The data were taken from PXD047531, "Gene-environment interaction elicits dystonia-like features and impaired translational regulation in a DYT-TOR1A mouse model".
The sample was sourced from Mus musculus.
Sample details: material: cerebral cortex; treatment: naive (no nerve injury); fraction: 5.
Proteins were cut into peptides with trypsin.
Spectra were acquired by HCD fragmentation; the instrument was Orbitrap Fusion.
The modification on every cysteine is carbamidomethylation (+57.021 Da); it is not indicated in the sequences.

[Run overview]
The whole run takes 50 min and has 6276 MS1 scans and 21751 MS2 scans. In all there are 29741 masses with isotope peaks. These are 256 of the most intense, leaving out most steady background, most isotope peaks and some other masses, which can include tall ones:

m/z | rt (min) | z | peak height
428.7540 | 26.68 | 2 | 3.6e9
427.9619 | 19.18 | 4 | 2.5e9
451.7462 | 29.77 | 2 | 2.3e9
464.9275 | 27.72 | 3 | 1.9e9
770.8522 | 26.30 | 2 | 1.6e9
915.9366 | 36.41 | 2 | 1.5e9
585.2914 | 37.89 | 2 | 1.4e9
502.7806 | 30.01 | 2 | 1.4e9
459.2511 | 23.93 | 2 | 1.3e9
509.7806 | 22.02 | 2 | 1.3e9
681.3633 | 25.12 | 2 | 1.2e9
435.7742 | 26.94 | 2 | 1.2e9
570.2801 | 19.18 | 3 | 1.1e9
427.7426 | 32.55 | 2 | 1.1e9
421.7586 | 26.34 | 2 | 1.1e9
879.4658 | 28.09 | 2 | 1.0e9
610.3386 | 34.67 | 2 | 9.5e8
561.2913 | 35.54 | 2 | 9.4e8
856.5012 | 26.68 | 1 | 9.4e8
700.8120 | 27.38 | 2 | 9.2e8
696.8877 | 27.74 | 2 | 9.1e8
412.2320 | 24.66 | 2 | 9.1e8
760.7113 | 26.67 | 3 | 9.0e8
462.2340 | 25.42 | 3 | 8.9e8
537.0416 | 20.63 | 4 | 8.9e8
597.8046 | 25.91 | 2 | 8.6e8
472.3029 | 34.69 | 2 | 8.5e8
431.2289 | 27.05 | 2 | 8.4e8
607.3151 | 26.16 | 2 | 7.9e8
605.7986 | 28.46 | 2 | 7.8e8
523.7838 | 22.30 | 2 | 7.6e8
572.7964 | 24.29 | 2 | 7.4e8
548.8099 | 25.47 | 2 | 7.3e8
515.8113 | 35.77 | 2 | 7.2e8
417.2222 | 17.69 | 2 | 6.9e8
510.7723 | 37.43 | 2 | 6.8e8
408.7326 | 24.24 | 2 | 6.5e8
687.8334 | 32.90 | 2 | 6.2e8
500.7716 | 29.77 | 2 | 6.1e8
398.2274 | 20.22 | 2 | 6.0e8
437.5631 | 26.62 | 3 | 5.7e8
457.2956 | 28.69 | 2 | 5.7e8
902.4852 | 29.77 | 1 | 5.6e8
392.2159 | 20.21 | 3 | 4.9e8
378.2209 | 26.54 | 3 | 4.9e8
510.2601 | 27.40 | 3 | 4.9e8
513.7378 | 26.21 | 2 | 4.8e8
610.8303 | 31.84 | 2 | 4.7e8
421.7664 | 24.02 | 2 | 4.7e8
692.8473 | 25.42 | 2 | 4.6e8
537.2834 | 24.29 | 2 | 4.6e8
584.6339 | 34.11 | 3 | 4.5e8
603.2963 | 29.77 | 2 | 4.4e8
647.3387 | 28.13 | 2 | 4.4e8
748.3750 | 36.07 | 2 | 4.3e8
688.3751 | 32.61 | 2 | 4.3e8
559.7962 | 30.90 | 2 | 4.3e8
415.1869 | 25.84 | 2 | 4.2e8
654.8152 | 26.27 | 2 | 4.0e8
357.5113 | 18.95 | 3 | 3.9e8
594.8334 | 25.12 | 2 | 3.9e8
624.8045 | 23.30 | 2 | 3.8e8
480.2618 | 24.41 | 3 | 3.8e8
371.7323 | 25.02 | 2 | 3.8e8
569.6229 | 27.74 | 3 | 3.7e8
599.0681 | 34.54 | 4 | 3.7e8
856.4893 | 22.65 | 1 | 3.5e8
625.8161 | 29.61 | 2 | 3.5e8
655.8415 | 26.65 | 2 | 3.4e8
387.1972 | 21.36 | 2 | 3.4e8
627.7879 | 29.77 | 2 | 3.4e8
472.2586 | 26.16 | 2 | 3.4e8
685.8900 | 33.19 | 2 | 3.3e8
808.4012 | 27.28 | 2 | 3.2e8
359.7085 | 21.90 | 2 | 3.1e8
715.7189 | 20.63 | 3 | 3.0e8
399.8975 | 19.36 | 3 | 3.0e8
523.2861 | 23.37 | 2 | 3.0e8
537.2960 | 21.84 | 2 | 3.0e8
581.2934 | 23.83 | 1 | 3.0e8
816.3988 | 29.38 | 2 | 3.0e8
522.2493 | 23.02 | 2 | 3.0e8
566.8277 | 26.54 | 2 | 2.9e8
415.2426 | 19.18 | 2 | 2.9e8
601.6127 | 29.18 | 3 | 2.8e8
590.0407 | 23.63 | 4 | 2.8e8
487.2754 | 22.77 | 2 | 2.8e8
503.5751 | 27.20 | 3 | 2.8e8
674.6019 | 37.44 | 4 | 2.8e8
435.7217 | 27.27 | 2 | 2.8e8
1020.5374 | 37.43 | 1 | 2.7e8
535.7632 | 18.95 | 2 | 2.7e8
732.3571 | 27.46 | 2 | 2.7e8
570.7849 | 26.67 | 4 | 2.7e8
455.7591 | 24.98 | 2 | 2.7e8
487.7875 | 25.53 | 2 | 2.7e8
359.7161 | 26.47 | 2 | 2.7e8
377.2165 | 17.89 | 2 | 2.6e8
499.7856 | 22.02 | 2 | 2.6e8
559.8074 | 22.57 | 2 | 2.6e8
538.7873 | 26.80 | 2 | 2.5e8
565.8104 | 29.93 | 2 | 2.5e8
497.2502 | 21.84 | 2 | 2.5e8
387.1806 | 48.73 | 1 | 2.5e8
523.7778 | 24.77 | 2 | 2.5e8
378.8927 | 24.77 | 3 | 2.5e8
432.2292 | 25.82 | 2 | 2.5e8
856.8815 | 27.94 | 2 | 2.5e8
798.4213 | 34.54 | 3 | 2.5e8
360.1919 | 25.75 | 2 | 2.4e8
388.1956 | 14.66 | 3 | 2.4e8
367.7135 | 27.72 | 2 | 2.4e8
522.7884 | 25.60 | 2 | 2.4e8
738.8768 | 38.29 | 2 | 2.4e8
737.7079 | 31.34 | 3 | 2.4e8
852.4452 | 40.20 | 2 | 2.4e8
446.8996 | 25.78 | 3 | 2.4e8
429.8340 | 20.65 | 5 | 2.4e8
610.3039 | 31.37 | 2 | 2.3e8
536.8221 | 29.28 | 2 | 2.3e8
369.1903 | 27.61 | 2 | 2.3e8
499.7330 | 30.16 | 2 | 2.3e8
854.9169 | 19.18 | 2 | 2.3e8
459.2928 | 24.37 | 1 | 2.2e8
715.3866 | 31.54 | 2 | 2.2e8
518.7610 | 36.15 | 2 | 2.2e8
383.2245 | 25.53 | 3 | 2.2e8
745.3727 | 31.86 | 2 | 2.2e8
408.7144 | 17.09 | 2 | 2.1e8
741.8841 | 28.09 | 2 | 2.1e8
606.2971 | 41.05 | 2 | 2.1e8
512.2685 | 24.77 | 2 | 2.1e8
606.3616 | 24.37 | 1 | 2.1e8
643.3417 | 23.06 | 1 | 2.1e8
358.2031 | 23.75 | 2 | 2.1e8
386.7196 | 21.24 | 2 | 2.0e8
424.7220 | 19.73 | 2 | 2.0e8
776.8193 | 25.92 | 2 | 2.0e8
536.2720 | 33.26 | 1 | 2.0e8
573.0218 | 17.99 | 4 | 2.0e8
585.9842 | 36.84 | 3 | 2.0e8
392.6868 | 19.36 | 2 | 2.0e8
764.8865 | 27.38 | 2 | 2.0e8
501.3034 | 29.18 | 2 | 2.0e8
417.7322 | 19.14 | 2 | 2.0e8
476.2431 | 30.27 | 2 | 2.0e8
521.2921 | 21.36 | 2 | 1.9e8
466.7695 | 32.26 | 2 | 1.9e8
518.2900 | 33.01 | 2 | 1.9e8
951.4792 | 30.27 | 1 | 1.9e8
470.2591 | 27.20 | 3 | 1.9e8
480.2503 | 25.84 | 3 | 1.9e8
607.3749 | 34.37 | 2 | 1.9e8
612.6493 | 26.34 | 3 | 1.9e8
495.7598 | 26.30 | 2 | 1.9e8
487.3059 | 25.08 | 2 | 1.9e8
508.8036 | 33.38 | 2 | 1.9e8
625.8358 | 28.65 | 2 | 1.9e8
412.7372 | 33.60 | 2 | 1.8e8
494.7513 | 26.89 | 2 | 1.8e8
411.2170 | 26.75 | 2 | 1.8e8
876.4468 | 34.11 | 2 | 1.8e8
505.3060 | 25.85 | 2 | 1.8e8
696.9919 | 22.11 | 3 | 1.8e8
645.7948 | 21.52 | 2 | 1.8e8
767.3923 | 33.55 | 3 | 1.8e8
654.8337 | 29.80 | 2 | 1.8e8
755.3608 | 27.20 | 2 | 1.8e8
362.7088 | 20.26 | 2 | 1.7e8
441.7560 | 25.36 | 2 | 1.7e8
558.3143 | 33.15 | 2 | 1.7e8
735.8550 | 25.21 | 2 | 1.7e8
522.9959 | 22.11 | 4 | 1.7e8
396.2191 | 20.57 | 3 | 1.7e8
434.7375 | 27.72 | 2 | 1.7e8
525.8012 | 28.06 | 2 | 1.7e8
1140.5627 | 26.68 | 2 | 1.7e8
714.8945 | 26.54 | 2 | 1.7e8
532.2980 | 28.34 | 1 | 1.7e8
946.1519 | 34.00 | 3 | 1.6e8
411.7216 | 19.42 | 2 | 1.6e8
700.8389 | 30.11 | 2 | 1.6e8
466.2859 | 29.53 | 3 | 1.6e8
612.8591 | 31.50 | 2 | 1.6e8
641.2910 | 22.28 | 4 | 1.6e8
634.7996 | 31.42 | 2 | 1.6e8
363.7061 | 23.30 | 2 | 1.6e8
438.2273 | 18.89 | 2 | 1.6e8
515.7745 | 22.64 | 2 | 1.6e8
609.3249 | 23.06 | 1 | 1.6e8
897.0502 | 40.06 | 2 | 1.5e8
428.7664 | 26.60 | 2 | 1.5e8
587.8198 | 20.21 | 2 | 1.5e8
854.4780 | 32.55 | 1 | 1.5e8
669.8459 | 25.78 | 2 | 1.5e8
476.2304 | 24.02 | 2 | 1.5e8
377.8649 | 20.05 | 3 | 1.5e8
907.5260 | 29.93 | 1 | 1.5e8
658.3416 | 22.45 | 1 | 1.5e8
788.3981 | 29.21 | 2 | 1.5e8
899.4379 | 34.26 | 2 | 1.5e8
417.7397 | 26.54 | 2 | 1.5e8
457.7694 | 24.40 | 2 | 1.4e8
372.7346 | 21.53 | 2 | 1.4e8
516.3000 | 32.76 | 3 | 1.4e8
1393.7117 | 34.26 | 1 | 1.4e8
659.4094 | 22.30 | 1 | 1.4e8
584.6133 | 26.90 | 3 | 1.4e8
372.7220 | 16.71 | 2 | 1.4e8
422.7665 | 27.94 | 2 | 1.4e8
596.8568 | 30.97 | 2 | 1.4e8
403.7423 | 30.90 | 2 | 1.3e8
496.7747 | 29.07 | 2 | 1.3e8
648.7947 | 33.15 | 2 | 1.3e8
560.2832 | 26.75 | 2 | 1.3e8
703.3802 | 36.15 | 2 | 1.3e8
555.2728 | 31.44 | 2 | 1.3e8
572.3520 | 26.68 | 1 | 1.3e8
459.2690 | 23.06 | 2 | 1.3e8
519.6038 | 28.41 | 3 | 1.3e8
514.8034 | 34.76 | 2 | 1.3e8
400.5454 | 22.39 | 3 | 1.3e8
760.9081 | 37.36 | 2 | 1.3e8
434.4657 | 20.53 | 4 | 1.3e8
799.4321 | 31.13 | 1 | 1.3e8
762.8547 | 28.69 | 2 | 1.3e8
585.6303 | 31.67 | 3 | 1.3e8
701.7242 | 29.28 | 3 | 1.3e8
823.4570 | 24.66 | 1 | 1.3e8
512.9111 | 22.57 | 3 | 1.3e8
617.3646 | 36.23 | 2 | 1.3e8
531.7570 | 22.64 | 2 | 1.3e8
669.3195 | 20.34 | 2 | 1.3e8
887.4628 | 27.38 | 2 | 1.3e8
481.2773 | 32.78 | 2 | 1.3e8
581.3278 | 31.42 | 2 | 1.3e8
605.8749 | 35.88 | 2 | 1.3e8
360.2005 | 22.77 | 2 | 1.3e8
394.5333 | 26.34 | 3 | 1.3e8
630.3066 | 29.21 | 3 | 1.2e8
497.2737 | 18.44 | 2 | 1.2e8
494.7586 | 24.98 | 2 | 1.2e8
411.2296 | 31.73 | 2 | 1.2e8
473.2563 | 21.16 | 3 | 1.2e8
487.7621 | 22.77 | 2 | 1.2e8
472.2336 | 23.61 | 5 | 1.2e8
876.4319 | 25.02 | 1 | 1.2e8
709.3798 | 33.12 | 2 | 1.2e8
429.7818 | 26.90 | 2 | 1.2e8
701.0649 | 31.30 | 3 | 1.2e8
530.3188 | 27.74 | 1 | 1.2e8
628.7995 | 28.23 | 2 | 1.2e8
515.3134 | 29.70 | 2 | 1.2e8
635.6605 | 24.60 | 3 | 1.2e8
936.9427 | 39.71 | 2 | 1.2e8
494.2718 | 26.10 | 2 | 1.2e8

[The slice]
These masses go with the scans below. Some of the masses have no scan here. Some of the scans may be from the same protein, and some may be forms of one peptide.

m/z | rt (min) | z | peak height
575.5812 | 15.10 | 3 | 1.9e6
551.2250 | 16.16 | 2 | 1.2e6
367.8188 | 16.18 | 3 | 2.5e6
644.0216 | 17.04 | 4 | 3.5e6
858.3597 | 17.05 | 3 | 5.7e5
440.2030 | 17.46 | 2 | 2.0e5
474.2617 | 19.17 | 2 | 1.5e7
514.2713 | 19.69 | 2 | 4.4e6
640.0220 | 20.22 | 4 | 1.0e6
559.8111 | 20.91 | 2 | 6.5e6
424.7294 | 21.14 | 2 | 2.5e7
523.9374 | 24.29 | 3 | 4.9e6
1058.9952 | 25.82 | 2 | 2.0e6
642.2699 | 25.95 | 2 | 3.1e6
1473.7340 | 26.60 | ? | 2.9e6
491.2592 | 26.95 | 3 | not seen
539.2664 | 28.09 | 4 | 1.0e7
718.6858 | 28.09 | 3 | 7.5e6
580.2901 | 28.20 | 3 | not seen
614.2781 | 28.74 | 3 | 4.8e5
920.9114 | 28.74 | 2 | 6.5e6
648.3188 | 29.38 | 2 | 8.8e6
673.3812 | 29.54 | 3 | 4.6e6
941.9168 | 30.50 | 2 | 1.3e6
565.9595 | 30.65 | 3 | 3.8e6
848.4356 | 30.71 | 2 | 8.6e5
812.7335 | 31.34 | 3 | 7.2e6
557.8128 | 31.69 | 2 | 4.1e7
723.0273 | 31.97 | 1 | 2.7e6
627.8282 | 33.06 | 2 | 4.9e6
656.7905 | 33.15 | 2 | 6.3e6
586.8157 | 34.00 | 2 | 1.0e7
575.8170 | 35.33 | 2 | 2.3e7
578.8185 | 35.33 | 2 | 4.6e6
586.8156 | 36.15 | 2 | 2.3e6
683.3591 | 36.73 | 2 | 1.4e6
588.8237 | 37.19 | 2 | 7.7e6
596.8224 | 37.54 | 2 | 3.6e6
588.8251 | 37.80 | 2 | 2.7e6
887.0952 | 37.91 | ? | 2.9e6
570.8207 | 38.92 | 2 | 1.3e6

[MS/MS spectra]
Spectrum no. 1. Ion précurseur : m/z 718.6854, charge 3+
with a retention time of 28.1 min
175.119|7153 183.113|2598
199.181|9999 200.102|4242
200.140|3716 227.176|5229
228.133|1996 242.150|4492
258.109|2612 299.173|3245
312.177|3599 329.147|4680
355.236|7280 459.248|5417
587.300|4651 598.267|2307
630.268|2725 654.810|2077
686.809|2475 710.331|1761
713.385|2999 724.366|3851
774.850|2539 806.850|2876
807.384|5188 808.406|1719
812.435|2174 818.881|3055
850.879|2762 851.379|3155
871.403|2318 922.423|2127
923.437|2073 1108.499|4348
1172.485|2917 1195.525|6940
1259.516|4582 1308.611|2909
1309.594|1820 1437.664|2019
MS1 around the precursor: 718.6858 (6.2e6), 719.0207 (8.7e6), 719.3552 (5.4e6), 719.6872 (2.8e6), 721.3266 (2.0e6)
Peptide candidates:
1) ILQVAQELSGEDM(ox)HQFHR (prob. 99%)
From: Translin-associated protein X (Tsnax, Q9QZE7)
Fragment assignments:
y1	175.119
a2	199.181
internal-AQ	200.102
internal-QV-CO	200.140
b2	227.176
internal-QV	228.133
internal-LQ	242.150
internal-QE	258.109
internal-QVA	299.173
y2	312.177
internal-AQE	329.147
b3	355.236
y3	459.248
y4	587.300
y10-CH4SO++	598.267
y10++	630.268
y11-CH4SO++	654.810
y11++	686.809
y5	724.366
y13-NH3++	806.850
y14-CH4SO++	818.881
y14++	850.879
y14++ 13C	851.379
y6	871.403
y9-CH4SO	1108.499
y9	1172.485
y10-CH4SO	1195.525
y10	1259.516
y11-CH4SO	1308.611
y12-CH4SO	1437.664

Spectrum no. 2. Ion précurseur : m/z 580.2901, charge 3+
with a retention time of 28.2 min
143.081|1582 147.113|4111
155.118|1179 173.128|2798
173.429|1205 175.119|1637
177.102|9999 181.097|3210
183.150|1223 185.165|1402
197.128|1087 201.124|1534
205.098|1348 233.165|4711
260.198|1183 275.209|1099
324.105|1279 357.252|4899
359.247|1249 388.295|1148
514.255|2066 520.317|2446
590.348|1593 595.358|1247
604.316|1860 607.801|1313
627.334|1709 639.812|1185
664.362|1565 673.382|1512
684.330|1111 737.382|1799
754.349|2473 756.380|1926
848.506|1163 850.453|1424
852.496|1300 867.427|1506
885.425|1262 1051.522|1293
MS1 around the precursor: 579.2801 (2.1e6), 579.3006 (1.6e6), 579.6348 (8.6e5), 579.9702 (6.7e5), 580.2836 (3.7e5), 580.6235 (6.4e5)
Peptide candidates:
1) FLSLYGDQLDM(ox)HRK (prob. 60%)
From: Isochorismatase domain-containing protein 1 (Isoc1, Q91V64), if the peptide is right
Fragment assignments:
y1	147.113
a2	233.165
y5-H2O	684.330
y9-CH4SO	1051.522

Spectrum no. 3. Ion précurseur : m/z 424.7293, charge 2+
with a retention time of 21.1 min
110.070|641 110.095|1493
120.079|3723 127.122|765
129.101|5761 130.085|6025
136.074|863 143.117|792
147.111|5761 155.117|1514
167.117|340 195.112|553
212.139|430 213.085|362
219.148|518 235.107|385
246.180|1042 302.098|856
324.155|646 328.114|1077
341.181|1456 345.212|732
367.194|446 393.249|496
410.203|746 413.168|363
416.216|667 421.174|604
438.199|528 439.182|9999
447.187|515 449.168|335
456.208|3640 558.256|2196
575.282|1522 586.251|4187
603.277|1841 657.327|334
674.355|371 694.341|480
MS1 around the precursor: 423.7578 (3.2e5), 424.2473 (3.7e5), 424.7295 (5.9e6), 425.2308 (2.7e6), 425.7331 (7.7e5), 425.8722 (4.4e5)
Peptide candidates:
1) (+26)-KGEDFVK (prob. 90%)
From: Malate dehydrogenase, mitochondrial (Mdh2, P08249)
Fragment assignments:
immonium F	120.079
a1	127.122
y1-H2O	129.101
y1-NH3	130.085
y1	147.111
b1	155.117
b2-NH3	195.112
b2	212.139
y2	246.180
internal-GED	302.098
b3-NH3	324.155
b3	341.181
y3	393.249
p-NH3++	416.216
b4-H2O	438.199
b4-NH3	439.182
internal-GEDF	449.168
b4	456.208
a5	575.282
b5-NH3	586.251
b5	603.277
y6	694.341

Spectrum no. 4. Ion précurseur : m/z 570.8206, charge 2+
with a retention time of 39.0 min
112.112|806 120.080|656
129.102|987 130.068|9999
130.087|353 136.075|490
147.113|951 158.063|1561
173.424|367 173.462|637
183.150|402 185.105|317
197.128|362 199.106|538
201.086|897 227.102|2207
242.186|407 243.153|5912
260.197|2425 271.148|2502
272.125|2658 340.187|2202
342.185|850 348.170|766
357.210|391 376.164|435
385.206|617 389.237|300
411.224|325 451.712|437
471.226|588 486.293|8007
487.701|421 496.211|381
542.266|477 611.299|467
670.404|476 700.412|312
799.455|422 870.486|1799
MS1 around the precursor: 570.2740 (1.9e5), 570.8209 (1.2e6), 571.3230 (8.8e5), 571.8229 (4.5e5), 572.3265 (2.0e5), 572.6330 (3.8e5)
Peptide candidates:
1) (+26)-MIAEAIPELK (prob. 90%)
From: Malate dehydrogenase, mitochondrial (Mdh2, P08249)
Fragment assignments:
y1-H2O	129.102
a1	130.068
y1-NH3	130.087
y1	147.113
b1	158.063
internal-PE-CO	199.106
internal-AE	201.086
internal-PE	227.102
y2-H2O	242.186
a2	243.153
y2	260.197
b2	271.148
internal-AEA	272.125
internal-IPE	340.187
b3	342.185
internal-IAEA	385.206
y3	389.237
internal-EAIP	411.224
b4	471.226
y4	486.293
b5	542.266
y6	670.404
y7	799.455
y8	870.486

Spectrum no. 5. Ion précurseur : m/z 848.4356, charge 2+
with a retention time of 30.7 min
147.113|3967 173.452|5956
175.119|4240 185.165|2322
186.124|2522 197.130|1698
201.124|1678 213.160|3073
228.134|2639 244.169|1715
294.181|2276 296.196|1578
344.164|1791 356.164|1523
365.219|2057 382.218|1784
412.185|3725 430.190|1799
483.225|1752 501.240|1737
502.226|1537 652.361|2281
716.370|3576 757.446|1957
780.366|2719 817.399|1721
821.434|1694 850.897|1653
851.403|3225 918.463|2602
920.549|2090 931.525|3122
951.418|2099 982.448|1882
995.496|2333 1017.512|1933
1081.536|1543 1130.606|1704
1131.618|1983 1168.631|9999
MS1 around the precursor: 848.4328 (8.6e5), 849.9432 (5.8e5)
Peptide candidates:
1) EGKDASLSSPVM(ox)LAFK (prob. 90%)
From: Translin-associated protein X (Tsnax, Q9QZE7)
Fragment assignments:
y1	147.113
y2	294.181
y3	365.219
b4-H2O	412.185
b4	430.190
b5-H2O	483.225
y9-CH4SO	931.525

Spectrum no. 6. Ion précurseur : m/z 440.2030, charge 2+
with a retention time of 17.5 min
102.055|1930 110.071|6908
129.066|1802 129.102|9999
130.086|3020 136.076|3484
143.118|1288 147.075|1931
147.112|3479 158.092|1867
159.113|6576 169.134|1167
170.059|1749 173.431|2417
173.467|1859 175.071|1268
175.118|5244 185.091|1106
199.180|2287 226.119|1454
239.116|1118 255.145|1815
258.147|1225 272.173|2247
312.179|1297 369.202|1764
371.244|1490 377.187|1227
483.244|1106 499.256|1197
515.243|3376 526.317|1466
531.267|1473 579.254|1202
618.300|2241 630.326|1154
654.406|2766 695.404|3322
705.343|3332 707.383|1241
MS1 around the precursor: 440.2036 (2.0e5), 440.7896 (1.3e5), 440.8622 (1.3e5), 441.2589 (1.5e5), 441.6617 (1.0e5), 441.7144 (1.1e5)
Peptide candidates:
1) SSSSCVPR (prob. 99%)
From: Phosphofurin acidic cluster sorting protein 1 (Pacs1, Q8K212)
Fragment assignments:
a2	147.075
y1-NH3	158.092
b2	175.071
y1	175.118
y2-NH3	255.145
y2	272.173
y3	371.244
y4	531.267
y5	618.300
y6	705.343

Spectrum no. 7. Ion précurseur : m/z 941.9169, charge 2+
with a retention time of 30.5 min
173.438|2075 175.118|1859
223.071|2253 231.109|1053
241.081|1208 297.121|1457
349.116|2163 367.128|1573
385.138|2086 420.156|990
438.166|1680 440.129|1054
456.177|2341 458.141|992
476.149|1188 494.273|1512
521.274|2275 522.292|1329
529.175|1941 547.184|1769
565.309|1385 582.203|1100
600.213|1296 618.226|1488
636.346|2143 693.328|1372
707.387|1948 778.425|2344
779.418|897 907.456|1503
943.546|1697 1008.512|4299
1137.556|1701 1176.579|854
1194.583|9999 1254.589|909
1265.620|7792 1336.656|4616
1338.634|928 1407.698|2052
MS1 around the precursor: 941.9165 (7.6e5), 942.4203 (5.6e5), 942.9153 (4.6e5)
Peptide candidates:
1) (ac)-ESGCAAAGETEAAAATAFR (prob. 70%)
From: Protein FAM177A1 (Fam177a1, Q8BR63), if the peptide is right
Fragment assignments:
y1	175.118
b2-H2O	241.081
b4-H2O	458.141
b4	476.149
y4	494.273
b5-H2O	529.175
b5	547.184
y5	565.309
b6-H2O	600.213
b6	618.226
y6	636.346
y7	707.387
y8	778.425
y9	907.456
y10	1008.512
y11	1137.556
y12-H2O	1176.579
y12	1194.583
y13	1265.620
y14	1336.656
y15	1407.698

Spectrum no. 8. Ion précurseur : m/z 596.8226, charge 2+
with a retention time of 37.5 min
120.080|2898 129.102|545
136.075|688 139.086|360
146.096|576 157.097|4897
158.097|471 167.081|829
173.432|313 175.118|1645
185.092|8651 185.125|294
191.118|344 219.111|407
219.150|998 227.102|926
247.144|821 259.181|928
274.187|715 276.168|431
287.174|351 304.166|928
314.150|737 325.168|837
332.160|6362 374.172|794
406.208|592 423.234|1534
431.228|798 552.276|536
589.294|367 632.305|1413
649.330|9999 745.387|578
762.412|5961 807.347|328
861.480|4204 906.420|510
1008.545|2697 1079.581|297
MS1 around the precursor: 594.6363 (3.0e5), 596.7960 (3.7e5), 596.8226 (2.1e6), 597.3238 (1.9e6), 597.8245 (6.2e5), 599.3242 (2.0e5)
Peptide candidates:
1) (ac)-AAFVLPEFTR (prob. 85%)
From: Spermidine synthase (Srm, Q64674)
Fragment assignments:
immonium F	120.080
a2	157.097
b2-H2O	167.081
y1	175.118
b2	185.092
internal-AF-CO	191.118
internal-AF	219.111
internal-FV-CO	219.150
internal-PE	227.102
internal-FV	247.144
y2	276.168
a3	304.166
b3-H2O	314.150
y5++	325.168
b3	332.160
internal-PEF	374.172
y3-NH3	406.208
y3	423.234
b4	431.228
y4	552.276
y5-NH3	632.305
y5	649.330
y6-NH3	745.387
y6	762.412
y7	861.480
y8	1008.545
y9	1079.581

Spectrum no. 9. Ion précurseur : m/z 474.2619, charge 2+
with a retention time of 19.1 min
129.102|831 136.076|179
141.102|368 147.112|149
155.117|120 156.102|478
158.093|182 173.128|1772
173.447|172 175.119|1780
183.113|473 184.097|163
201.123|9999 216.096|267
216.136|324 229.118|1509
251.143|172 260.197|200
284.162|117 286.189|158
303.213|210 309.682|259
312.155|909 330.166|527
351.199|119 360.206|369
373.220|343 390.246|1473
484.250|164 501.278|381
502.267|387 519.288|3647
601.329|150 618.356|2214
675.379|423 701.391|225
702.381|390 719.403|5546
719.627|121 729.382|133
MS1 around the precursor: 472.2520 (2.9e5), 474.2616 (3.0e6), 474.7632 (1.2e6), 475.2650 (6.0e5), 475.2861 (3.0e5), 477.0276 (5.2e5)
Peptide candidates:
1) DITVESKR (prob. 99%)
From: Translin-associated protein X (Tsnax, Q9QZE7)
Fragment assignments:
y1-NH3	158.093
y1	175.119
a2	201.123
internal-SK	216.136
b2	229.118
y4-H2O++	251.143
y2-NH3	286.189
y2	303.213
y5++	309.682
b3-H2O	312.155
b3	330.166
y6-H2O++	351.199
y6++	360.206
y3-NH3	373.220
y3	390.246
y4-H2O	501.278
y4	519.288
y5-NH3	601.329
y5	618.356
y6-H2O	701.391
y6-NH3	702.381
y6	719.403

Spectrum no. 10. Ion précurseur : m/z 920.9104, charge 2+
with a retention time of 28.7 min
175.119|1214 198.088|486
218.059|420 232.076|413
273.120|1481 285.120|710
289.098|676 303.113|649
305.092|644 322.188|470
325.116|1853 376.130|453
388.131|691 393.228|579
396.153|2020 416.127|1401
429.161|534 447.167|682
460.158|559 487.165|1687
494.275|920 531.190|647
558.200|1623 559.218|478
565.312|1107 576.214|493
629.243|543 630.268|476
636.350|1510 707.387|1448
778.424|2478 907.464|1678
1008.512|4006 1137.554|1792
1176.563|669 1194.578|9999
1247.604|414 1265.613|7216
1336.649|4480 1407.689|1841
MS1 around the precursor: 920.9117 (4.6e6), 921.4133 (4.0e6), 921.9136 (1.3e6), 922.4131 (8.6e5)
Peptide candidates:
1) ESGCAAAGETEAAAATAFR (prob. 99%)
From: Protein FAM177A1 (Fam177a1, Q8BR63)
Fragment assignments:
y1	175.119
internal-GC	218.059
internal-CA	232.076
internal-GCA	289.098
internal-CAA	303.113
internal-SGC	305.092
y2	322.188
internal-SGCA	376.130
y3	393.228
b4-H2O	416.127
b5-H2O	487.165
y4	494.275
b6-H2O	558.200
y5	565.312
b6	576.214
b7-H2O	629.243
y6	636.350
y7	707.387
y8	778.424
y9	907.464
y10	1008.512
y11	1137.554
y12-H2O	1176.563
y12	1194.578
y13-H2O	1247.604
y13	1265.613
y14	1336.649
y15	1407.689

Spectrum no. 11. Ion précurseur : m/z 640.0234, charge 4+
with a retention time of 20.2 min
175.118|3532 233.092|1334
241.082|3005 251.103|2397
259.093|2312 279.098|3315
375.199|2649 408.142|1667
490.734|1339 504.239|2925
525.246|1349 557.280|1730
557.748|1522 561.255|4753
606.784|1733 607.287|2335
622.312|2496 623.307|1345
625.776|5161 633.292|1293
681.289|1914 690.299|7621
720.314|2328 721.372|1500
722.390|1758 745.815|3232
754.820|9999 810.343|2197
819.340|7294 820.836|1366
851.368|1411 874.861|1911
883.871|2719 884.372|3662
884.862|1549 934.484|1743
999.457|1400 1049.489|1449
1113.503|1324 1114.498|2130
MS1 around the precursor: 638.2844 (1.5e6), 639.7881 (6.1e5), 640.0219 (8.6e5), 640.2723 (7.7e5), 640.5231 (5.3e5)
Peptide candidates:
1) M(ox)KKEEEEEEEENRMSEEAER (prob. 99%)
From: Protein FAM177A1 (Fam177a1, Q8BR63)
Fragment assignments:
y1	175.118
internal-EE-H2O	241.082
internal-EE	259.093
y3	375.199
y4	504.239
y9++	561.255
y10++	625.776
y5	633.292
y11-H2O++	681.289
y11++	690.299
y6	720.314
y12-H2O++	745.815
y12++	754.820
y13-H2O++	810.343
y13++	819.340
y7	851.368
y14-H2O++	874.861
y14++	883.871
y14++ 13C	884.372
b9-CH4SO	1114.498

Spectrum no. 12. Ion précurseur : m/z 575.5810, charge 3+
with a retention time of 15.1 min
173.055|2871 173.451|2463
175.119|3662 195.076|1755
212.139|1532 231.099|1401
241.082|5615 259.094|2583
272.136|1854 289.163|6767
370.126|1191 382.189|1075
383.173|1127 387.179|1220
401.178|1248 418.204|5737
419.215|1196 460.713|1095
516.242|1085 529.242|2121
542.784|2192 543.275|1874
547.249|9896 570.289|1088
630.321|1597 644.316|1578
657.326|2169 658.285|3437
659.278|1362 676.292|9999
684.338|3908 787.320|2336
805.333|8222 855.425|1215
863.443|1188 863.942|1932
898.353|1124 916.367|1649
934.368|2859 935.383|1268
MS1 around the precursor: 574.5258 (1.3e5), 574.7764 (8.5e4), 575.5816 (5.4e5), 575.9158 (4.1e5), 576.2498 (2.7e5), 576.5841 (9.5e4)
Peptide candidates:
1) M(ox)KKEEEEEEEENR (prob. 99%)
From: Protein FAM177A1 (Fam177a1, Q8BR63)
Fragment assignments:
y1	175.119
b2-CH4SO	212.139
internal-EE-CO	231.099
internal-EE-H2O	241.082
internal-EE	259.094
y2-NH3	272.136
y2	289.163
b6-H2O++	387.179
y3-NH3	401.178
y3	418.204
b7++	460.713
b4-NH3	516.242
y4-H2O	529.242
y4	547.249
b5-H2O	644.316
y5-H2O	658.285
y5	676.292
y6-H2O	787.320
y6	805.333
y7-H2O	916.367
y7	934.368

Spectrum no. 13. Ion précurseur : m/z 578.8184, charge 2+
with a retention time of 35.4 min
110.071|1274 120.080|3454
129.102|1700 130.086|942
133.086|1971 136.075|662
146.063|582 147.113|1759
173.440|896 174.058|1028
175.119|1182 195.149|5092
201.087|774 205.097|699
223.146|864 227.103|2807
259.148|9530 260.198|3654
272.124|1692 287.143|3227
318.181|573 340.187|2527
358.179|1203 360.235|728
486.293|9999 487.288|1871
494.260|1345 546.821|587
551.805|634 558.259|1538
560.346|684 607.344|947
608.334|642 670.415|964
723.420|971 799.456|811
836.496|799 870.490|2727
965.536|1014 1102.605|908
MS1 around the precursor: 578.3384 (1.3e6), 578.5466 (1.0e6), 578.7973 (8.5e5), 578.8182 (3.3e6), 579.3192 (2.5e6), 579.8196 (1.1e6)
Relative to scan 4, this peptide measures about 16.00 Da heavier. Shared peaks include that scan's y1, y2, y4, y6, y7 and y8. Moved by the same mass: scan 4's b1 to 174.058, b2 to 287.143, b3 to 358.179, b5 to 558.259.
Peptide candidates:
1) (ac)-MIAEAIPELK (prob. 90%)
From: Malate dehydrogenase, mitochondrial (Mdh2, P08249)
Fragment assignments:
y1-H2O	129.102
y1-NH3	130.086
a1	146.063
y1	147.113
b1	174.058
internal-AE	201.087
internal-PE	227.103
a2	259.148
y2	260.198
internal-AEA	272.124
b2	287.143
internal-IPE	340.187
b3	358.179
y4	486.293
b5	558.259
y6	670.415
y7	799.456
y8	870.490

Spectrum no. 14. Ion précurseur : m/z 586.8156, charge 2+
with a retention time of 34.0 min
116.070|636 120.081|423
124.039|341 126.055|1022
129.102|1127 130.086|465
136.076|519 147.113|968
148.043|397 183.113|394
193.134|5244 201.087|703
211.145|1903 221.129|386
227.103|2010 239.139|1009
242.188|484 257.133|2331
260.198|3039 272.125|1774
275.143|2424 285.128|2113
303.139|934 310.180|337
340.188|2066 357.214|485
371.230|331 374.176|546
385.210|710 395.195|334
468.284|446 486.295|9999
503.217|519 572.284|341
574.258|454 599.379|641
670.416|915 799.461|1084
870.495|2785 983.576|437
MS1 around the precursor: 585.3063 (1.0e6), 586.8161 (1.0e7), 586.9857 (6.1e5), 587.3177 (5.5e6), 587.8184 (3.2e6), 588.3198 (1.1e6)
Against scan 13, this peptide measures about 15.99 Da heavier. Recurring here: that scan's y1, y2, y4, y6, y7 and y8. Shifted by that mass: scan 13's b2 to 303.139, b3 to 374.176, b5 to 574.258.
Peptide candidates:
1) (ac)-M(ox)IAEAIPELK (prob. 90%)
From: Malate dehydrogenase, mitochondrial (Mdh2, P08249)
Fragment assignments:
y1-H2O	129.102
y1-NH3	130.086
y1	147.113
internal-AE	201.087
internal-IP	211.145
internal-PE	227.103
b2-CH4SO	239.139
y2-H2O	242.188
y2	260.198
internal-AEA	272.125
a2	275.143
b2-H2O	285.128
b2	303.139
b3-CH4SO	310.180
internal-IPE	340.188
y3-H2O	371.230
b3	374.176
internal-IAEA	385.210
y4-H2O	468.284
y4	486.295
b4	503.217
b5	574.258
y5	599.379
y6	670.416
y7	799.461
y8	870.495
y9	983.576

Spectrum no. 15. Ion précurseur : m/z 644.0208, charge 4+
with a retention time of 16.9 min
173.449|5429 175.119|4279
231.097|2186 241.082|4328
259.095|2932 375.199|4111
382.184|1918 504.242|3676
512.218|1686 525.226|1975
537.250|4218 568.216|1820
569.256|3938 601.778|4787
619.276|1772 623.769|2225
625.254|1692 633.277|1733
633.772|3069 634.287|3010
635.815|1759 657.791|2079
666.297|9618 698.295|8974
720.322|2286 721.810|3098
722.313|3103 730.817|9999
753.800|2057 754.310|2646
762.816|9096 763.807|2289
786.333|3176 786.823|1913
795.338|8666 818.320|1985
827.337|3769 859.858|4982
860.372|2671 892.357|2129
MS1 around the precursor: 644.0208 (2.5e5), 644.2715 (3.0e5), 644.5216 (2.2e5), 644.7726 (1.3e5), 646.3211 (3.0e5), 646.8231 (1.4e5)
Compared with scan 11, this peptide measures about 15.99 Da heavier. Shared peaks include that scan's y1, y3, y4 and y6. Moved by the same mass, divided by the ion's charge: that scan's y9++ to 569.256, y10++ to 633.772, y11++ to 698.295, y12++ to 762.816, y13++ to 827.337.
Peptide candidates:
1) M(ox)KKEEEEEEEENRM(ox)SEEAER (prob. 99%)
From: Protein FAM177A1 (Fam177a1, Q8BR63)
Fragment assignments:
y1	175.119
y3	375.199
y4	504.242
b8++	525.226
y9-CH4SO++	537.250
y9++	569.256
y10-CH4SO++	601.778
y10-NH3++	625.254
y10++	633.772
y11-CH4SO++	666.297
y11++	698.295
y6	720.322
y12-CH4SO++	730.817
y12-NH3++	754.310
y12++	762.816
y13-CH4SO++	795.338
y13++	827.337

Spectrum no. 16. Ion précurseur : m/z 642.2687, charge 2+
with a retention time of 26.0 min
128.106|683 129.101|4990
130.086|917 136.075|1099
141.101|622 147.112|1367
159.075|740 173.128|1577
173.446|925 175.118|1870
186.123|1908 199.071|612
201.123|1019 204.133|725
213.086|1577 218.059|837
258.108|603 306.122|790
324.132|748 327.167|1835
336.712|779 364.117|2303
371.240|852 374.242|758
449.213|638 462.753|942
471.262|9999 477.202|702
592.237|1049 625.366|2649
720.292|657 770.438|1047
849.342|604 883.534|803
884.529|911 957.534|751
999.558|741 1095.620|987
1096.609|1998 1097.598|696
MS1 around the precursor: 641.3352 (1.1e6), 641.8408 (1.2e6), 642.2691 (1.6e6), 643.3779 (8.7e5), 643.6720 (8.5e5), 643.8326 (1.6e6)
Peptide candidates:
1) TDM(ox)IDQEESIS (prob. 90%)
From: Translin-associated protein X (Tsnax, Q9QZE7)
Fragment assignments:
b2-H2O	199.071
y2-H2O	201.123
b3	364.117
a4	449.213
b4	477.202
b5	592.237
b6	720.292
b7	849.342

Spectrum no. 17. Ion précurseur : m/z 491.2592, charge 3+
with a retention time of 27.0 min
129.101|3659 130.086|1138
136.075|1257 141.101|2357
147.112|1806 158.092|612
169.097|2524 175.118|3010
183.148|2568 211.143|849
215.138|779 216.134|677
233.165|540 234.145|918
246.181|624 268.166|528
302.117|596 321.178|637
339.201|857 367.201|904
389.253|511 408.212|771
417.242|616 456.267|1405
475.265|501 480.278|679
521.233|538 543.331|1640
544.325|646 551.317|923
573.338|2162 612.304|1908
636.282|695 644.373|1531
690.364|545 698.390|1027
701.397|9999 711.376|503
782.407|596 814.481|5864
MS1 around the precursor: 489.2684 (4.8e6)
Peptide candidates:
1) KFLPGM(ox)AVGFSSSK (prob. 99%)
From: Spermidine synthase (Srm, Q64674)
Fragment assignments:
y1-H2O	129.101
y1-NH3	130.086
y1	147.112
y2-H2O	216.134
y2	234.145
y3	321.178
b3	389.253
y4	408.212
b5	543.331
y6	612.304
b6	690.364
y7	711.376
y8	782.407
Probable second peptide in the scan: APLGAGVIER [z=2] - b2 169.097, y1 175.118, b4 339.201, y5 573.338, y6 644.373, y7 701.397, y8 814.481

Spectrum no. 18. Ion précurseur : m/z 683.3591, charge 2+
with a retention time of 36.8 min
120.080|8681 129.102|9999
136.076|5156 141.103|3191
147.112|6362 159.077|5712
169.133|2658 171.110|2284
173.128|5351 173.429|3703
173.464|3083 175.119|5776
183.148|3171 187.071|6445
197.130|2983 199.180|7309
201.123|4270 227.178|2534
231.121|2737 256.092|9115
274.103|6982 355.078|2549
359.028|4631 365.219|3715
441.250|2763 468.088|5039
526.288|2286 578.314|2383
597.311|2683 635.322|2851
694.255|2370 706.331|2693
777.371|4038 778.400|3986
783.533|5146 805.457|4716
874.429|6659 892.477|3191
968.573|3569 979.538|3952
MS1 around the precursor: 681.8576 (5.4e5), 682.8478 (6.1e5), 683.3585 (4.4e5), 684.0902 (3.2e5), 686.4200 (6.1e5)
Peptide candidates:
1) DASLSSPVMLAFK (prob. 99%)
From: Translin-associated protein X (Tsnax, Q9QZE7)
Fragment assignments:
immonium F	120.080
y1-H2O	129.102
y1	147.112
a2	159.077
b2	187.071
b3-H2O	256.092
b3	274.103
y3	365.219
internal-PVML	441.250
y7	805.457
y9	979.538

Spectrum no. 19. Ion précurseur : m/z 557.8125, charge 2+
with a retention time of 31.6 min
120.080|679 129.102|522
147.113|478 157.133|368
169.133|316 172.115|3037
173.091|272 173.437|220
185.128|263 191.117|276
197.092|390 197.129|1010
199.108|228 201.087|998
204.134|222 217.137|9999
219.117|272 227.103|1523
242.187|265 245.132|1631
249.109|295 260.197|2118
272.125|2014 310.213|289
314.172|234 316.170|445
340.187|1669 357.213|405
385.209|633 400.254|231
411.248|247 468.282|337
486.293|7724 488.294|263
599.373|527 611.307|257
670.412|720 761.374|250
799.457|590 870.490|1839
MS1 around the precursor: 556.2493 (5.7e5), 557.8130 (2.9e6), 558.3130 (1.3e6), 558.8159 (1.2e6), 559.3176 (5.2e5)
Compared with scan 4, the neutral mass is about 26.02 Da lighter. The peaks in common include that scan's y1, y2, y4, y6, y7 and y8. Moved by the same mass: that scan's b2 to 245.132, b3 to 316.170.
Peptide candidates:
1) MIAEAIPELK (prob. 99%)
From: Malate dehydrogenase, mitochondrial (Mdh2, P08249)
Fragment assignments:
y1-H2O	129.102
y1	147.113
internal-IA-CO	157.133
internal-AE-CO	173.091
internal-IA	185.128
internal-PE-CO	199.108
internal-AE	201.087
a2	217.137
internal-PE	227.103
y2-H2O	242.187
b2	245.132
y2	260.197
internal-AEA	272.125
internal-IAE	314.172
b3	316.170
internal-IPE	340.187
internal-IAEA	385.209
y4-H2O	468.282
y4	486.293
y5	599.373
y6	670.412
y7	799.457
y8	870.490

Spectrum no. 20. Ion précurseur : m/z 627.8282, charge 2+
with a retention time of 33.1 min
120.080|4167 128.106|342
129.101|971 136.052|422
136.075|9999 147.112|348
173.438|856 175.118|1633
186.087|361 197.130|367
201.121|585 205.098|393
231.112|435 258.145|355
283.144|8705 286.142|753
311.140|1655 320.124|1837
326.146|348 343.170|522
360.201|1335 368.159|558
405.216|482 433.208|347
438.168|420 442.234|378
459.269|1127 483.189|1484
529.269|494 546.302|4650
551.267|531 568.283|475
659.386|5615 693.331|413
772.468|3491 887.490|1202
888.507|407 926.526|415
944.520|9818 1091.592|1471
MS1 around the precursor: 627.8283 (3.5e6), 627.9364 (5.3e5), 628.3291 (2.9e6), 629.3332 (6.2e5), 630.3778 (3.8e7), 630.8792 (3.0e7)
Peptide candidates:
1) YFGDIISVGQR (prob. 99%)
From: Isochorismatase domain-containing protein 1 (Isoc1, Q91V64)
Fragment assignments:
immonium F	120.080
immonium Y	136.075
y1	175.118
internal-GQ	186.087
internal-FG	205.098
a2	283.144
internal-GDI	286.142
b2	311.140
internal-FGD	320.124
y3-NH3	343.170
y3	360.201
b3	368.159
internal-FGDI	433.208
y4	459.269
b4	483.189
y5	546.302
y6	659.386
y7	772.468
y8	887.490
y9	944.520
y10	1091.592

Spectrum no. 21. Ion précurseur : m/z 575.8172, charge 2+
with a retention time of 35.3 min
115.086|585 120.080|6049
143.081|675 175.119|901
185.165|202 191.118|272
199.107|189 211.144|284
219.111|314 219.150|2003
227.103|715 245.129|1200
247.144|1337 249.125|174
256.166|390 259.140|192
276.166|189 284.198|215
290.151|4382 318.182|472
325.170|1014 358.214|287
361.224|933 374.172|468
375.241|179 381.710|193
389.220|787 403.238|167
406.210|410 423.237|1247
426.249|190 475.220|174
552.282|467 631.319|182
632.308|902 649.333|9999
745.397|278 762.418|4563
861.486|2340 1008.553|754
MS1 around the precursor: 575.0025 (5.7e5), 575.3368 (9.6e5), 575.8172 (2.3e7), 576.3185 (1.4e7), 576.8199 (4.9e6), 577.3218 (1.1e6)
Relative to scan 8, the neutral mass is about 42.01 Da lighter. The peaks in common include that scan's y2, y3, y4, y5, y5++, y6, y7 and y8. Moved by the same mass: that scan's b2 to 143.081, b3 to 290.151, b4 to 389.220.
Peptide candidates:
1) AAFVLPEFTR (prob. 99%)
From: Spermidine synthase (Srm, Q64674)
Fragment assignments:
a2	115.086
immonium F	120.080
b2	143.081
y1	175.119
internal-AF-CO	191.118
internal-PE-CO	199.107
internal-LP	211.144
internal-AF	219.111
internal-FV-CO	219.150
internal-PE	227.103
internal-FV	247.144
internal-FT	249.125
y2-NH3	259.140
y2	276.166
b3	290.151
internal-AFV	318.182
y5++	325.170
a4	361.224
internal-PEF	374.172
y6++	381.710
b4	389.220
y3-NH3	406.210
y3	423.237
internal-PEFT	475.220
y4	552.282
y5-H2O	631.319
y5-NH3	632.308
y5	649.333
y6-NH3	745.397
y6	762.418
y7	861.486
y8	1008.553

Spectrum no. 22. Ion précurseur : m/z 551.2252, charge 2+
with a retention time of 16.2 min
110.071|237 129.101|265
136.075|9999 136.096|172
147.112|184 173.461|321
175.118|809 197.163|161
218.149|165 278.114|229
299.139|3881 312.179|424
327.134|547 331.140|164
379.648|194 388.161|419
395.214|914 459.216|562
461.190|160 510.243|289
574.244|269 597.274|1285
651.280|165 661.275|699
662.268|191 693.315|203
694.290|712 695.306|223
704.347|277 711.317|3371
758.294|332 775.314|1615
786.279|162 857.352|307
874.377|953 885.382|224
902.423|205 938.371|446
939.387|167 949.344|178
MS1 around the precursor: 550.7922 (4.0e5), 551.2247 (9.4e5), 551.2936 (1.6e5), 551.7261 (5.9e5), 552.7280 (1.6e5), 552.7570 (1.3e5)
Peptide candidates:
1) YYNSDM(ox)HR (prob. 99%)
From: Spermidine synthase (Srm, Q64674)
Fragment assignments:
immonium H	110.071
immonium Y	136.075
y1	175.118
internal-YN	278.114
a2	299.139
y2	312.179
b2	327.134
y5++	331.140
y6-NH3++	379.648
y6++	388.161
y3-CH4SO	395.214
y3	459.216
y4-CH4SO	510.243
y4	574.244
y5-CH4SO	597.274
y5	661.275
y6-CH4SO	711.317
y6-NH3	758.294
y6	775.314
y7-CH4SO	874.377
y7	938.371

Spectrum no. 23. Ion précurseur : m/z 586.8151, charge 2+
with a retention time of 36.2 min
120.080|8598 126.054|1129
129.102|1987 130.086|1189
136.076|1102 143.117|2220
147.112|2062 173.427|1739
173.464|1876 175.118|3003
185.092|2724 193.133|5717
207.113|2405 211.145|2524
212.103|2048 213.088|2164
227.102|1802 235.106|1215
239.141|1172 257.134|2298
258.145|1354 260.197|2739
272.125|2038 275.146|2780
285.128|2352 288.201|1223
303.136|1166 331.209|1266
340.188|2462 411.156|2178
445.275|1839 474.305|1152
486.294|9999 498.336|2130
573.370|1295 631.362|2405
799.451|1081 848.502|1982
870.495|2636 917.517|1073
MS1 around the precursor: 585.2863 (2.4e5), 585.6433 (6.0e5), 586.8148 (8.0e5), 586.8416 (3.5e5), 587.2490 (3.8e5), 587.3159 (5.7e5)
The same precursor as scan 14, but 2 min later. Recurring here: that scan's b2, y1, y2, y4, y7 and y8.
Peptide candidates:
1) (ac)-M(ox)IAEAIPELK (prob. 85%)
From: Malate dehydrogenase, mitochondrial (Mdh2, P08249)
Fragment assignments:
y1-H2O	129.102
y1-NH3	130.086
y1	147.112
b2-CH4SO	239.141
y2	260.197
internal-AEA	272.125
a2	275.146
b2-H2O	285.128
b2	303.136
internal-IPE	340.188
y4	486.294
y7	799.451
y8	870.495

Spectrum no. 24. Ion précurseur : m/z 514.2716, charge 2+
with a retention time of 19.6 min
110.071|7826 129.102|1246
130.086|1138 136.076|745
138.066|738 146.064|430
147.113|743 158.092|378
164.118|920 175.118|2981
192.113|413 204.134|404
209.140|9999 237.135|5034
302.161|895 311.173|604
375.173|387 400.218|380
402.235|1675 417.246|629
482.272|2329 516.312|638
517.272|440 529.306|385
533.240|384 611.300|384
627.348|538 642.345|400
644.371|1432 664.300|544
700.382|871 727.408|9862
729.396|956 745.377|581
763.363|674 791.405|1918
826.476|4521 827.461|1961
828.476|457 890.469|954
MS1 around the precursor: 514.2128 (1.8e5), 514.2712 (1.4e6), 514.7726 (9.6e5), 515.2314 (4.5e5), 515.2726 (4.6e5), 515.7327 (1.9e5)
Peptide candidates:
1) HVM(ox)QVLER (prob. 99%)
From: Required for meiotic nuclear division protein 1 homolog (Rmnd1, Q8CI78)
Fragment assignments:
immonium H	110.071
y1-NH3	158.092
y1	175.118
a2	209.140
b2	237.135
y3-NH3	400.218
y3	417.246
p-CH4SO++	482.272
y4	516.312
b5	611.300
y5-NH3	627.348
y5	644.371
y6-CH4SO	727.408
y6	791.405
y7-CH4SO	826.476
y7	890.469

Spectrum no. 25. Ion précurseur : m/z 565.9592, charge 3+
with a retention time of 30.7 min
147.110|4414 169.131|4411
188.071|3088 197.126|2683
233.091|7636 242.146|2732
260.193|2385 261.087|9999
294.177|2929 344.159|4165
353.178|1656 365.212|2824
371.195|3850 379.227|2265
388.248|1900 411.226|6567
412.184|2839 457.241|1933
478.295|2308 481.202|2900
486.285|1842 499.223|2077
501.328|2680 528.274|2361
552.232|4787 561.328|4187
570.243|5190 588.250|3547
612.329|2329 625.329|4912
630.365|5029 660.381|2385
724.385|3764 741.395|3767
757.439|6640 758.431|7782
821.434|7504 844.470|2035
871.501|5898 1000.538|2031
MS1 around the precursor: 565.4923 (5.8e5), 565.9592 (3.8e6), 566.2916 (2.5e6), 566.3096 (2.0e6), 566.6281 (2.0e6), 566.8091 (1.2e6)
Same neutral mass as scan 5, at another charge and at about the same time. Recurring here: scan 5's y1, y2 and y3.
Peptide candidates:
1) EGKDASLSSPVM(ox)LAFK (prob. 90%)
From: Translin-associated protein X (Tsnax, Q9QZE7)
Fragment assignments:
y1	147.110
y2	294.177
internal-PVM(ox)	344.159
y3	365.212
y7-CH4SO++	379.227
y7++	411.226
internal-PVM(ox)L	457.241
y4	478.295
internal-PVM(ox)LA	528.274
y5-CH4SO	561.328
b6-H2O	570.243
b6	588.250
y5	625.329

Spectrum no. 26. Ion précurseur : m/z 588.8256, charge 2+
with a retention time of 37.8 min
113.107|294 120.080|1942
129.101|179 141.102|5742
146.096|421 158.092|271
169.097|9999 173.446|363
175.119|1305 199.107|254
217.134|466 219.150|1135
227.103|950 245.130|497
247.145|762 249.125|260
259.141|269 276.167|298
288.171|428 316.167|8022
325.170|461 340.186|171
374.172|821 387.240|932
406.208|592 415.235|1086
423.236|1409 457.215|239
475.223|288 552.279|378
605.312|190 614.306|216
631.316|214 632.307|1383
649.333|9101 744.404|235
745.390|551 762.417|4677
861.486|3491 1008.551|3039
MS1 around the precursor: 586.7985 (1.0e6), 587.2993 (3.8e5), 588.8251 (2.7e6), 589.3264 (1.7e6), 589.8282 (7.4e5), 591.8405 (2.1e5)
Relative to scan 21, the neutral mass is about 26.02 Da heavier. The peaks in common include scan 21's y2, y3, y4, y5, y5++, y6, y7 and y8. Shifted by that mass: scan 21's b2 to 169.097, b3 to 316.167, b4 to 415.235.
Peptide candidates:
1) (+26)-AAFVLPEFTR (prob. 90%)
From: Spermidine synthase (Srm, Q64674)
Fragment assignments:
immonium F	120.080
a2	141.102
y1-NH3	158.092
b2	169.097
y1	175.119
internal-PE-CO	199.107
internal-FV-CO	219.150
internal-PE	227.103
internal-FV	247.145
internal-FT	249.125
y2-NH3	259.141
y2	276.167
a3	288.171
b3	316.167
y5++	325.170
internal-LPE	340.186
internal-PEF	374.172
a4	387.240
y3-NH3	406.208
b4	415.235
y3	423.236
internal-PEFT	475.223
y4	552.279
y5-H2O	631.316
y5-NH3	632.307
y5	649.333
y6-H2O	744.404
y6-NH3	745.390
y6	762.417
y7	861.486
y8	1008.551

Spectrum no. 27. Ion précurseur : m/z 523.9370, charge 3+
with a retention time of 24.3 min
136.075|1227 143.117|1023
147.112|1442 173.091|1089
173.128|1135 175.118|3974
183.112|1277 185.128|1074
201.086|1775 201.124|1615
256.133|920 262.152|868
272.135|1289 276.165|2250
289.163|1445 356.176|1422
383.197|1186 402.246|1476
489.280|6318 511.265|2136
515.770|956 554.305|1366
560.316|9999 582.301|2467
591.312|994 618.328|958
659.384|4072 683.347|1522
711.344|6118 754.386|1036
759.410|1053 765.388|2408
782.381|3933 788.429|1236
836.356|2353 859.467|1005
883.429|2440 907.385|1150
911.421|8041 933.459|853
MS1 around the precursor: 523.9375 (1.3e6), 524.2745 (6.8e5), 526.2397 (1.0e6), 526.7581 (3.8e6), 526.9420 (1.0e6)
Peptide candidates:
1) EEARAGPALGEGERK (prob. 90%)
From: Serrate RNA effector molecule homolog (Srrt, Q99MR6)
Fragment assignments:
y1	147.112
b7++	356.176
y4	489.280
y5	618.328
a7	683.347
b7	711.344
a8	754.386
b8	782.381
y7	788.429
y8	859.467

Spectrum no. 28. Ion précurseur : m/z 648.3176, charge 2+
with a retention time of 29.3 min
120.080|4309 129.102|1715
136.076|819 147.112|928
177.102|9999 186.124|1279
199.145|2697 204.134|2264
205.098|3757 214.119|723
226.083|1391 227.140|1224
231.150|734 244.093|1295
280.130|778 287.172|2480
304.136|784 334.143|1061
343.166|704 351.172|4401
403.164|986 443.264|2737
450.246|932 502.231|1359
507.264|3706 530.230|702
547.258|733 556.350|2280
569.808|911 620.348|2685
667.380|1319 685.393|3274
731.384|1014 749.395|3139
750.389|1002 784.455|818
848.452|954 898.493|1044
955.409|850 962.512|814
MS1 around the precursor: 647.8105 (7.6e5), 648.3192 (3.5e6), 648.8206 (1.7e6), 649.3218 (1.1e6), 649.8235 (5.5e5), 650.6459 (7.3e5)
Peptide candidates:
1) GFENVELGVM(ox)GK (prob. 99%)
From: Protein FAM177A1 (Fam177a1, Q8BR63)
Fragment assignments:
immonium F	120.080
y1-H2O	129.102
y1	147.112
a2	177.102
y2-H2O	186.124
y2	204.134
b2	205.098
internal-NV	214.119
internal-EN-H2O	226.083
internal-EN	244.093
y3-CH4SO	287.172
internal-GVM(ox)	304.136
b3	334.143
internal-ENV	343.166
y3	351.172
y5-CH4SO	443.264
y4	450.246
y5	507.264
b5-NH3	530.230
b5	547.258
y6-CH4SO	556.350
y6	620.348
y7-CH4SO	685.393
y7-H2O	731.384
y7	749.395
y8	848.452
y9	962.512

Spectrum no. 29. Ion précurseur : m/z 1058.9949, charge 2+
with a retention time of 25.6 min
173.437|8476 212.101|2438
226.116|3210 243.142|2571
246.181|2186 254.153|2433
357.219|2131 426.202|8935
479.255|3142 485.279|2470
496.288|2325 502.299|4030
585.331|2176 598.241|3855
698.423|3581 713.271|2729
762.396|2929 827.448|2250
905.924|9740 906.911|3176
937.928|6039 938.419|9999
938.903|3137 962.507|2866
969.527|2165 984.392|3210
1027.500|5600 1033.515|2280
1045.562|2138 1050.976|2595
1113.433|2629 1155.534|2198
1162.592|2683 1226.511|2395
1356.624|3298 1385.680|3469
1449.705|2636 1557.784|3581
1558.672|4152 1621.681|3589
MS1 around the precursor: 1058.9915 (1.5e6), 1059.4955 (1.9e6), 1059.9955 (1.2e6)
Peptide candidates:
1) KNPGVGN(deam)GDDEAAELM(ox)QQVK (prob. 75%)
From: Microtubule-associated protein RP/EB family member 1 (Mapre1, Q61166), if the peptide is right
Fragment assignments:
b2-NH3	226.116
b2	243.142
y2	246.181
y3-NH3	357.219
b5-NH3	479.255
y4-NH3	485.279
b5	496.288
y4	502.299
y5-CH4SO	585.331
y6-CH4SO	698.423
y18-CH4SO++	905.924
y18++	937.928
y8	962.507
y9	1033.515
y10	1162.592
b13	1226.511
y15	1621.681

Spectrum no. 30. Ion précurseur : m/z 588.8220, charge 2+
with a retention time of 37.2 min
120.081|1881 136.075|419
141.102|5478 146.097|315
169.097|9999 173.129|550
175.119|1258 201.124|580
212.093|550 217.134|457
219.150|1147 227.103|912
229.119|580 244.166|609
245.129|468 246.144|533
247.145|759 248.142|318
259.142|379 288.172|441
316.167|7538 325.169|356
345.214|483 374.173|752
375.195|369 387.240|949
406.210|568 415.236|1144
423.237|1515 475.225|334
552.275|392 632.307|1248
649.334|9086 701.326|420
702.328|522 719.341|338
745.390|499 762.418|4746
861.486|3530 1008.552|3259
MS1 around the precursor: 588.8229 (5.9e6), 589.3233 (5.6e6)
Same precursor as scan 26. The peaks in common include scan 26's y1, y3, y4, y5, y5++, y6, y7 and y8.
Peptide candidates:
1) (+26)-AAFVLPEFTR (prob. 90%)
From: Spermidine synthase (Srm, Q64674)
Fragment assignments:
immonium F	120.081
a2	141.102
b2	169.097
y1	175.119
internal-FV-CO	219.150
internal-PE	227.103
internal-FV	247.145
y2-NH3	259.142
a3	288.172
b3	316.167
y5++	325.169
internal-PEF	374.173
a4	387.240
y3-NH3	406.210
b4	415.236
y3	423.237
y4	552.275
y5-NH3	632.307
y5	649.334
y6-NH3	745.390
y6	762.418
y7	861.486
y8	1008.552

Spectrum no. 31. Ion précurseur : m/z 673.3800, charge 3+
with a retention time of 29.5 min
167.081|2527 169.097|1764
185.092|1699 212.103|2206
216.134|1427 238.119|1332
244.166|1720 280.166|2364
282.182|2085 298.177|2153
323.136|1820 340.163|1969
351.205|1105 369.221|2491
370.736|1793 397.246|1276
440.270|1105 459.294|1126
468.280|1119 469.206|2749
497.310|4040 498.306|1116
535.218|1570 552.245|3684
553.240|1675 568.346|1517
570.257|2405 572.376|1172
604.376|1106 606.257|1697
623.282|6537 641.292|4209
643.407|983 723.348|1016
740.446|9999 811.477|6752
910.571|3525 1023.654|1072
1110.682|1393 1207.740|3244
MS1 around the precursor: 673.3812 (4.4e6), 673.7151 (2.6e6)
Peptide candidates:
1) (+26)-QGQETAVAPSLVAPALSKPK (prob. 90%)
From: Microtubule-associated protein RP/EB family member 1 (Mapre1, Q61166)
Fragment assignments:
internal-PS-H2O	167.081
internal-AP	169.097
internal-PS	185.092
b2	212.103
internal-SK	216.134
y2	244.166
internal-PSL-H2O	280.166
internal-PAL	282.182
internal-PSL	298.177
b3-NH3	323.136
b3	340.163
y7++	370.736
y8-H2O++	397.246
y4	459.294
internal-PSLVA	468.280
b4	469.206
internal-PALSK	497.310
b5-H2O	552.245
b5	570.257
y5	572.376
y12++	604.376
b6-H2O	623.282
b6	641.292
y6	643.407
y9	910.571
y10	1023.654
y11	1110.682
y12	1207.740

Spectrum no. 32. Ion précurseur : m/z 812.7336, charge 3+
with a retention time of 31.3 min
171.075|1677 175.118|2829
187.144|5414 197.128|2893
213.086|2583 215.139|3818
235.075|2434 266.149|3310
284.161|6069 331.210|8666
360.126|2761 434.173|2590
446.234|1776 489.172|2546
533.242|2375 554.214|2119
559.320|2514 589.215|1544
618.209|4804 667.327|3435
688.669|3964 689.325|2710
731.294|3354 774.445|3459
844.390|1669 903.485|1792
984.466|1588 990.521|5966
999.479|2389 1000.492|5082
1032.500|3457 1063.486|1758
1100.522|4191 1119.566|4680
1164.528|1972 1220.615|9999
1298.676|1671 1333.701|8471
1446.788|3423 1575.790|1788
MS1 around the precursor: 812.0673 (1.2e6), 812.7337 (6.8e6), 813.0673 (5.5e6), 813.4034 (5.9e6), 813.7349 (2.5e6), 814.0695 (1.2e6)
Peptide candidates:
1) ITSAPDM(ox)EEILTESESKLDGVR (prob. 99%)
From: Translin-associated protein X (Tsnax, Q9QZE7)
Fragment assignments:
y1	175.118
a2	187.144
b2-H2O	197.128
internal-PD	213.086
b2	215.139
b3-H2O	284.161
y3	331.210
y4	446.234
y5	559.320
internal-PDM(ox)EE	618.209
internal-PDM(ox)EEI	731.294
y7	774.445
y8	903.485
y9	990.521
y18-CH4SO++	1000.492
y18++	1032.500
y10	1119.566
y11	1220.615
y12	1333.701
y13	1446.788

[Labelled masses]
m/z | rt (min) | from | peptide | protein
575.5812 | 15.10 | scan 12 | M(ox)KKEEEEEEEENR | Fam177a1
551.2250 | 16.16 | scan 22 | YYNSDM(ox)HR | Srm
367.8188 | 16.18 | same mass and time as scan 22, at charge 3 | YYNSDM(ox)HR | Srm
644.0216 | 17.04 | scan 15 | M(ox)KKEEEEEEEENRM(ox)SEEAER | Fam177a1
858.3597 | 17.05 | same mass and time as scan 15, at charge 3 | M(ox)KKEEEEEEEENRM(ox)SEEAER | Fam177a1
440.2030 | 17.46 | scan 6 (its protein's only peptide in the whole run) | SSSSCVPR | Pacs1 (rests on one peptide)
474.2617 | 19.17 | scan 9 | DITVESKR | Tsnax
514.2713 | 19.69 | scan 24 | HVM(ox)QVLER | Rmnd1
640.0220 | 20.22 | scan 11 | M(ox)KKEEEEEEEENRMSEEAER | Fam177a1
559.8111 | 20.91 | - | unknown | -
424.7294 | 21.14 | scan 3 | (+26)-KGEDFVK | Mdh2
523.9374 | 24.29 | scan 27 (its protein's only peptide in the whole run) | EEARAGPALGEGERK | Srrt (rests on one peptide)
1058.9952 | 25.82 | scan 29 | KNPGVGN(deam)GDDEAAELM(ox)QQVK (uncertain) | Mapre1, if the peptide is right
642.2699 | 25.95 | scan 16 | TDM(ox)IDQEESIS | Tsnax
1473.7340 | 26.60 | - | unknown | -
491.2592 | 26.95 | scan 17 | KFLPGM(ox)AVGFSSSK | Srm
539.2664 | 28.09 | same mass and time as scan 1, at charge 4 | ILQVAQELSGEDM(ox)HQFHR | Tsnax
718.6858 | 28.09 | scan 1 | ILQVAQELSGEDM(ox)HQFHR | Tsnax
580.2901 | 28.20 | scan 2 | FLSLYGDQLDM(ox)HRK (uncertain) | Isoc1, if the peptide is right
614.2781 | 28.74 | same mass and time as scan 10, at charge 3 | ESGCAAAGETEAAAATAFR | Fam177a1
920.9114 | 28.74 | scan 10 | ESGCAAAGETEAAAATAFR | Fam177a1
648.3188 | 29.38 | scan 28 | GFENVELGVM(ox)GK | Fam177a1
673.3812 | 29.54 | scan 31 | (+26)-QGQETAVAPSLVAPALSKPK | Mapre1
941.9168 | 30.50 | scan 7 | (ac)-ESGCAAAGETEAAAATAFR (uncertain) | Fam177a1, if the peptide is right
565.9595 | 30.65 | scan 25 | EGKDASLSSPVM(ox)LAFK | Tsnax
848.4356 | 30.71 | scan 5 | EGKDASLSSPVM(ox)LAFK | Tsnax
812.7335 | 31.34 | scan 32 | ITSAPDM(ox)EEILTESESKLDGVR | Tsnax
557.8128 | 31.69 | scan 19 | MIAEAIPELK | Mdh2
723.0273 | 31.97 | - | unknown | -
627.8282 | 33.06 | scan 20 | YFGDIISVGQR | Isoc1
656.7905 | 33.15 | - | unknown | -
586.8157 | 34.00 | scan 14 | (ac)-M(ox)IAEAIPELK | Mdh2
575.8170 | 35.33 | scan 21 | AAFVLPEFTR | Srm
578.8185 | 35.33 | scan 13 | (ac)-MIAEAIPELK | Mdh2
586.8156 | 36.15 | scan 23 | (ac)-M(ox)IAEAIPELK | Mdh2
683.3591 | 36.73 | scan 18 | DASLSSPVMLAFK | Tsnax
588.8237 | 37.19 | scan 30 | (+26)-AAFVLPEFTR | Srm
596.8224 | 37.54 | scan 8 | (ac)-AAFVLPEFTR | Srm
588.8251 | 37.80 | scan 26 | (+26)-AAFVLPEFTR | Srm
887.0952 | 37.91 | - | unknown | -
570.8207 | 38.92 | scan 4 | (+26)-MIAEAIPELK | Mdh2

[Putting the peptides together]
- Scans 1, 5, 9, 16, 18, 25 and 32: 6 peptides of Translin-associated protein X (Tsnax, Q9QZE7). These scans cover residues 25-40, 62-69, 77-98, 101-118 and 280-290 of its 290 residues.
- Scans 3, 4, 13, 14, 19 and 23: 2 peptides of Malate dehydrogenase, mitochondrial (Mdh2, P08249). These scans cover residues 315-324 and 329-335 of its 338 residues.
- Scans 8, 17, 21, 22, 26 and 30: 3 peptides of Spermidine synthase (Srm, Q64674). These scans cover residues 135-148 and 278-295 of its 302 residues.
- Scans 10, 11, 12, 15 and 28: 4 peptides of Protein FAM177A1 (Fam177a1, Q8BR63). These scans cover residues 4-22, 33-44 and 137-156 of its 207 residues. Scan 7 may belong here too.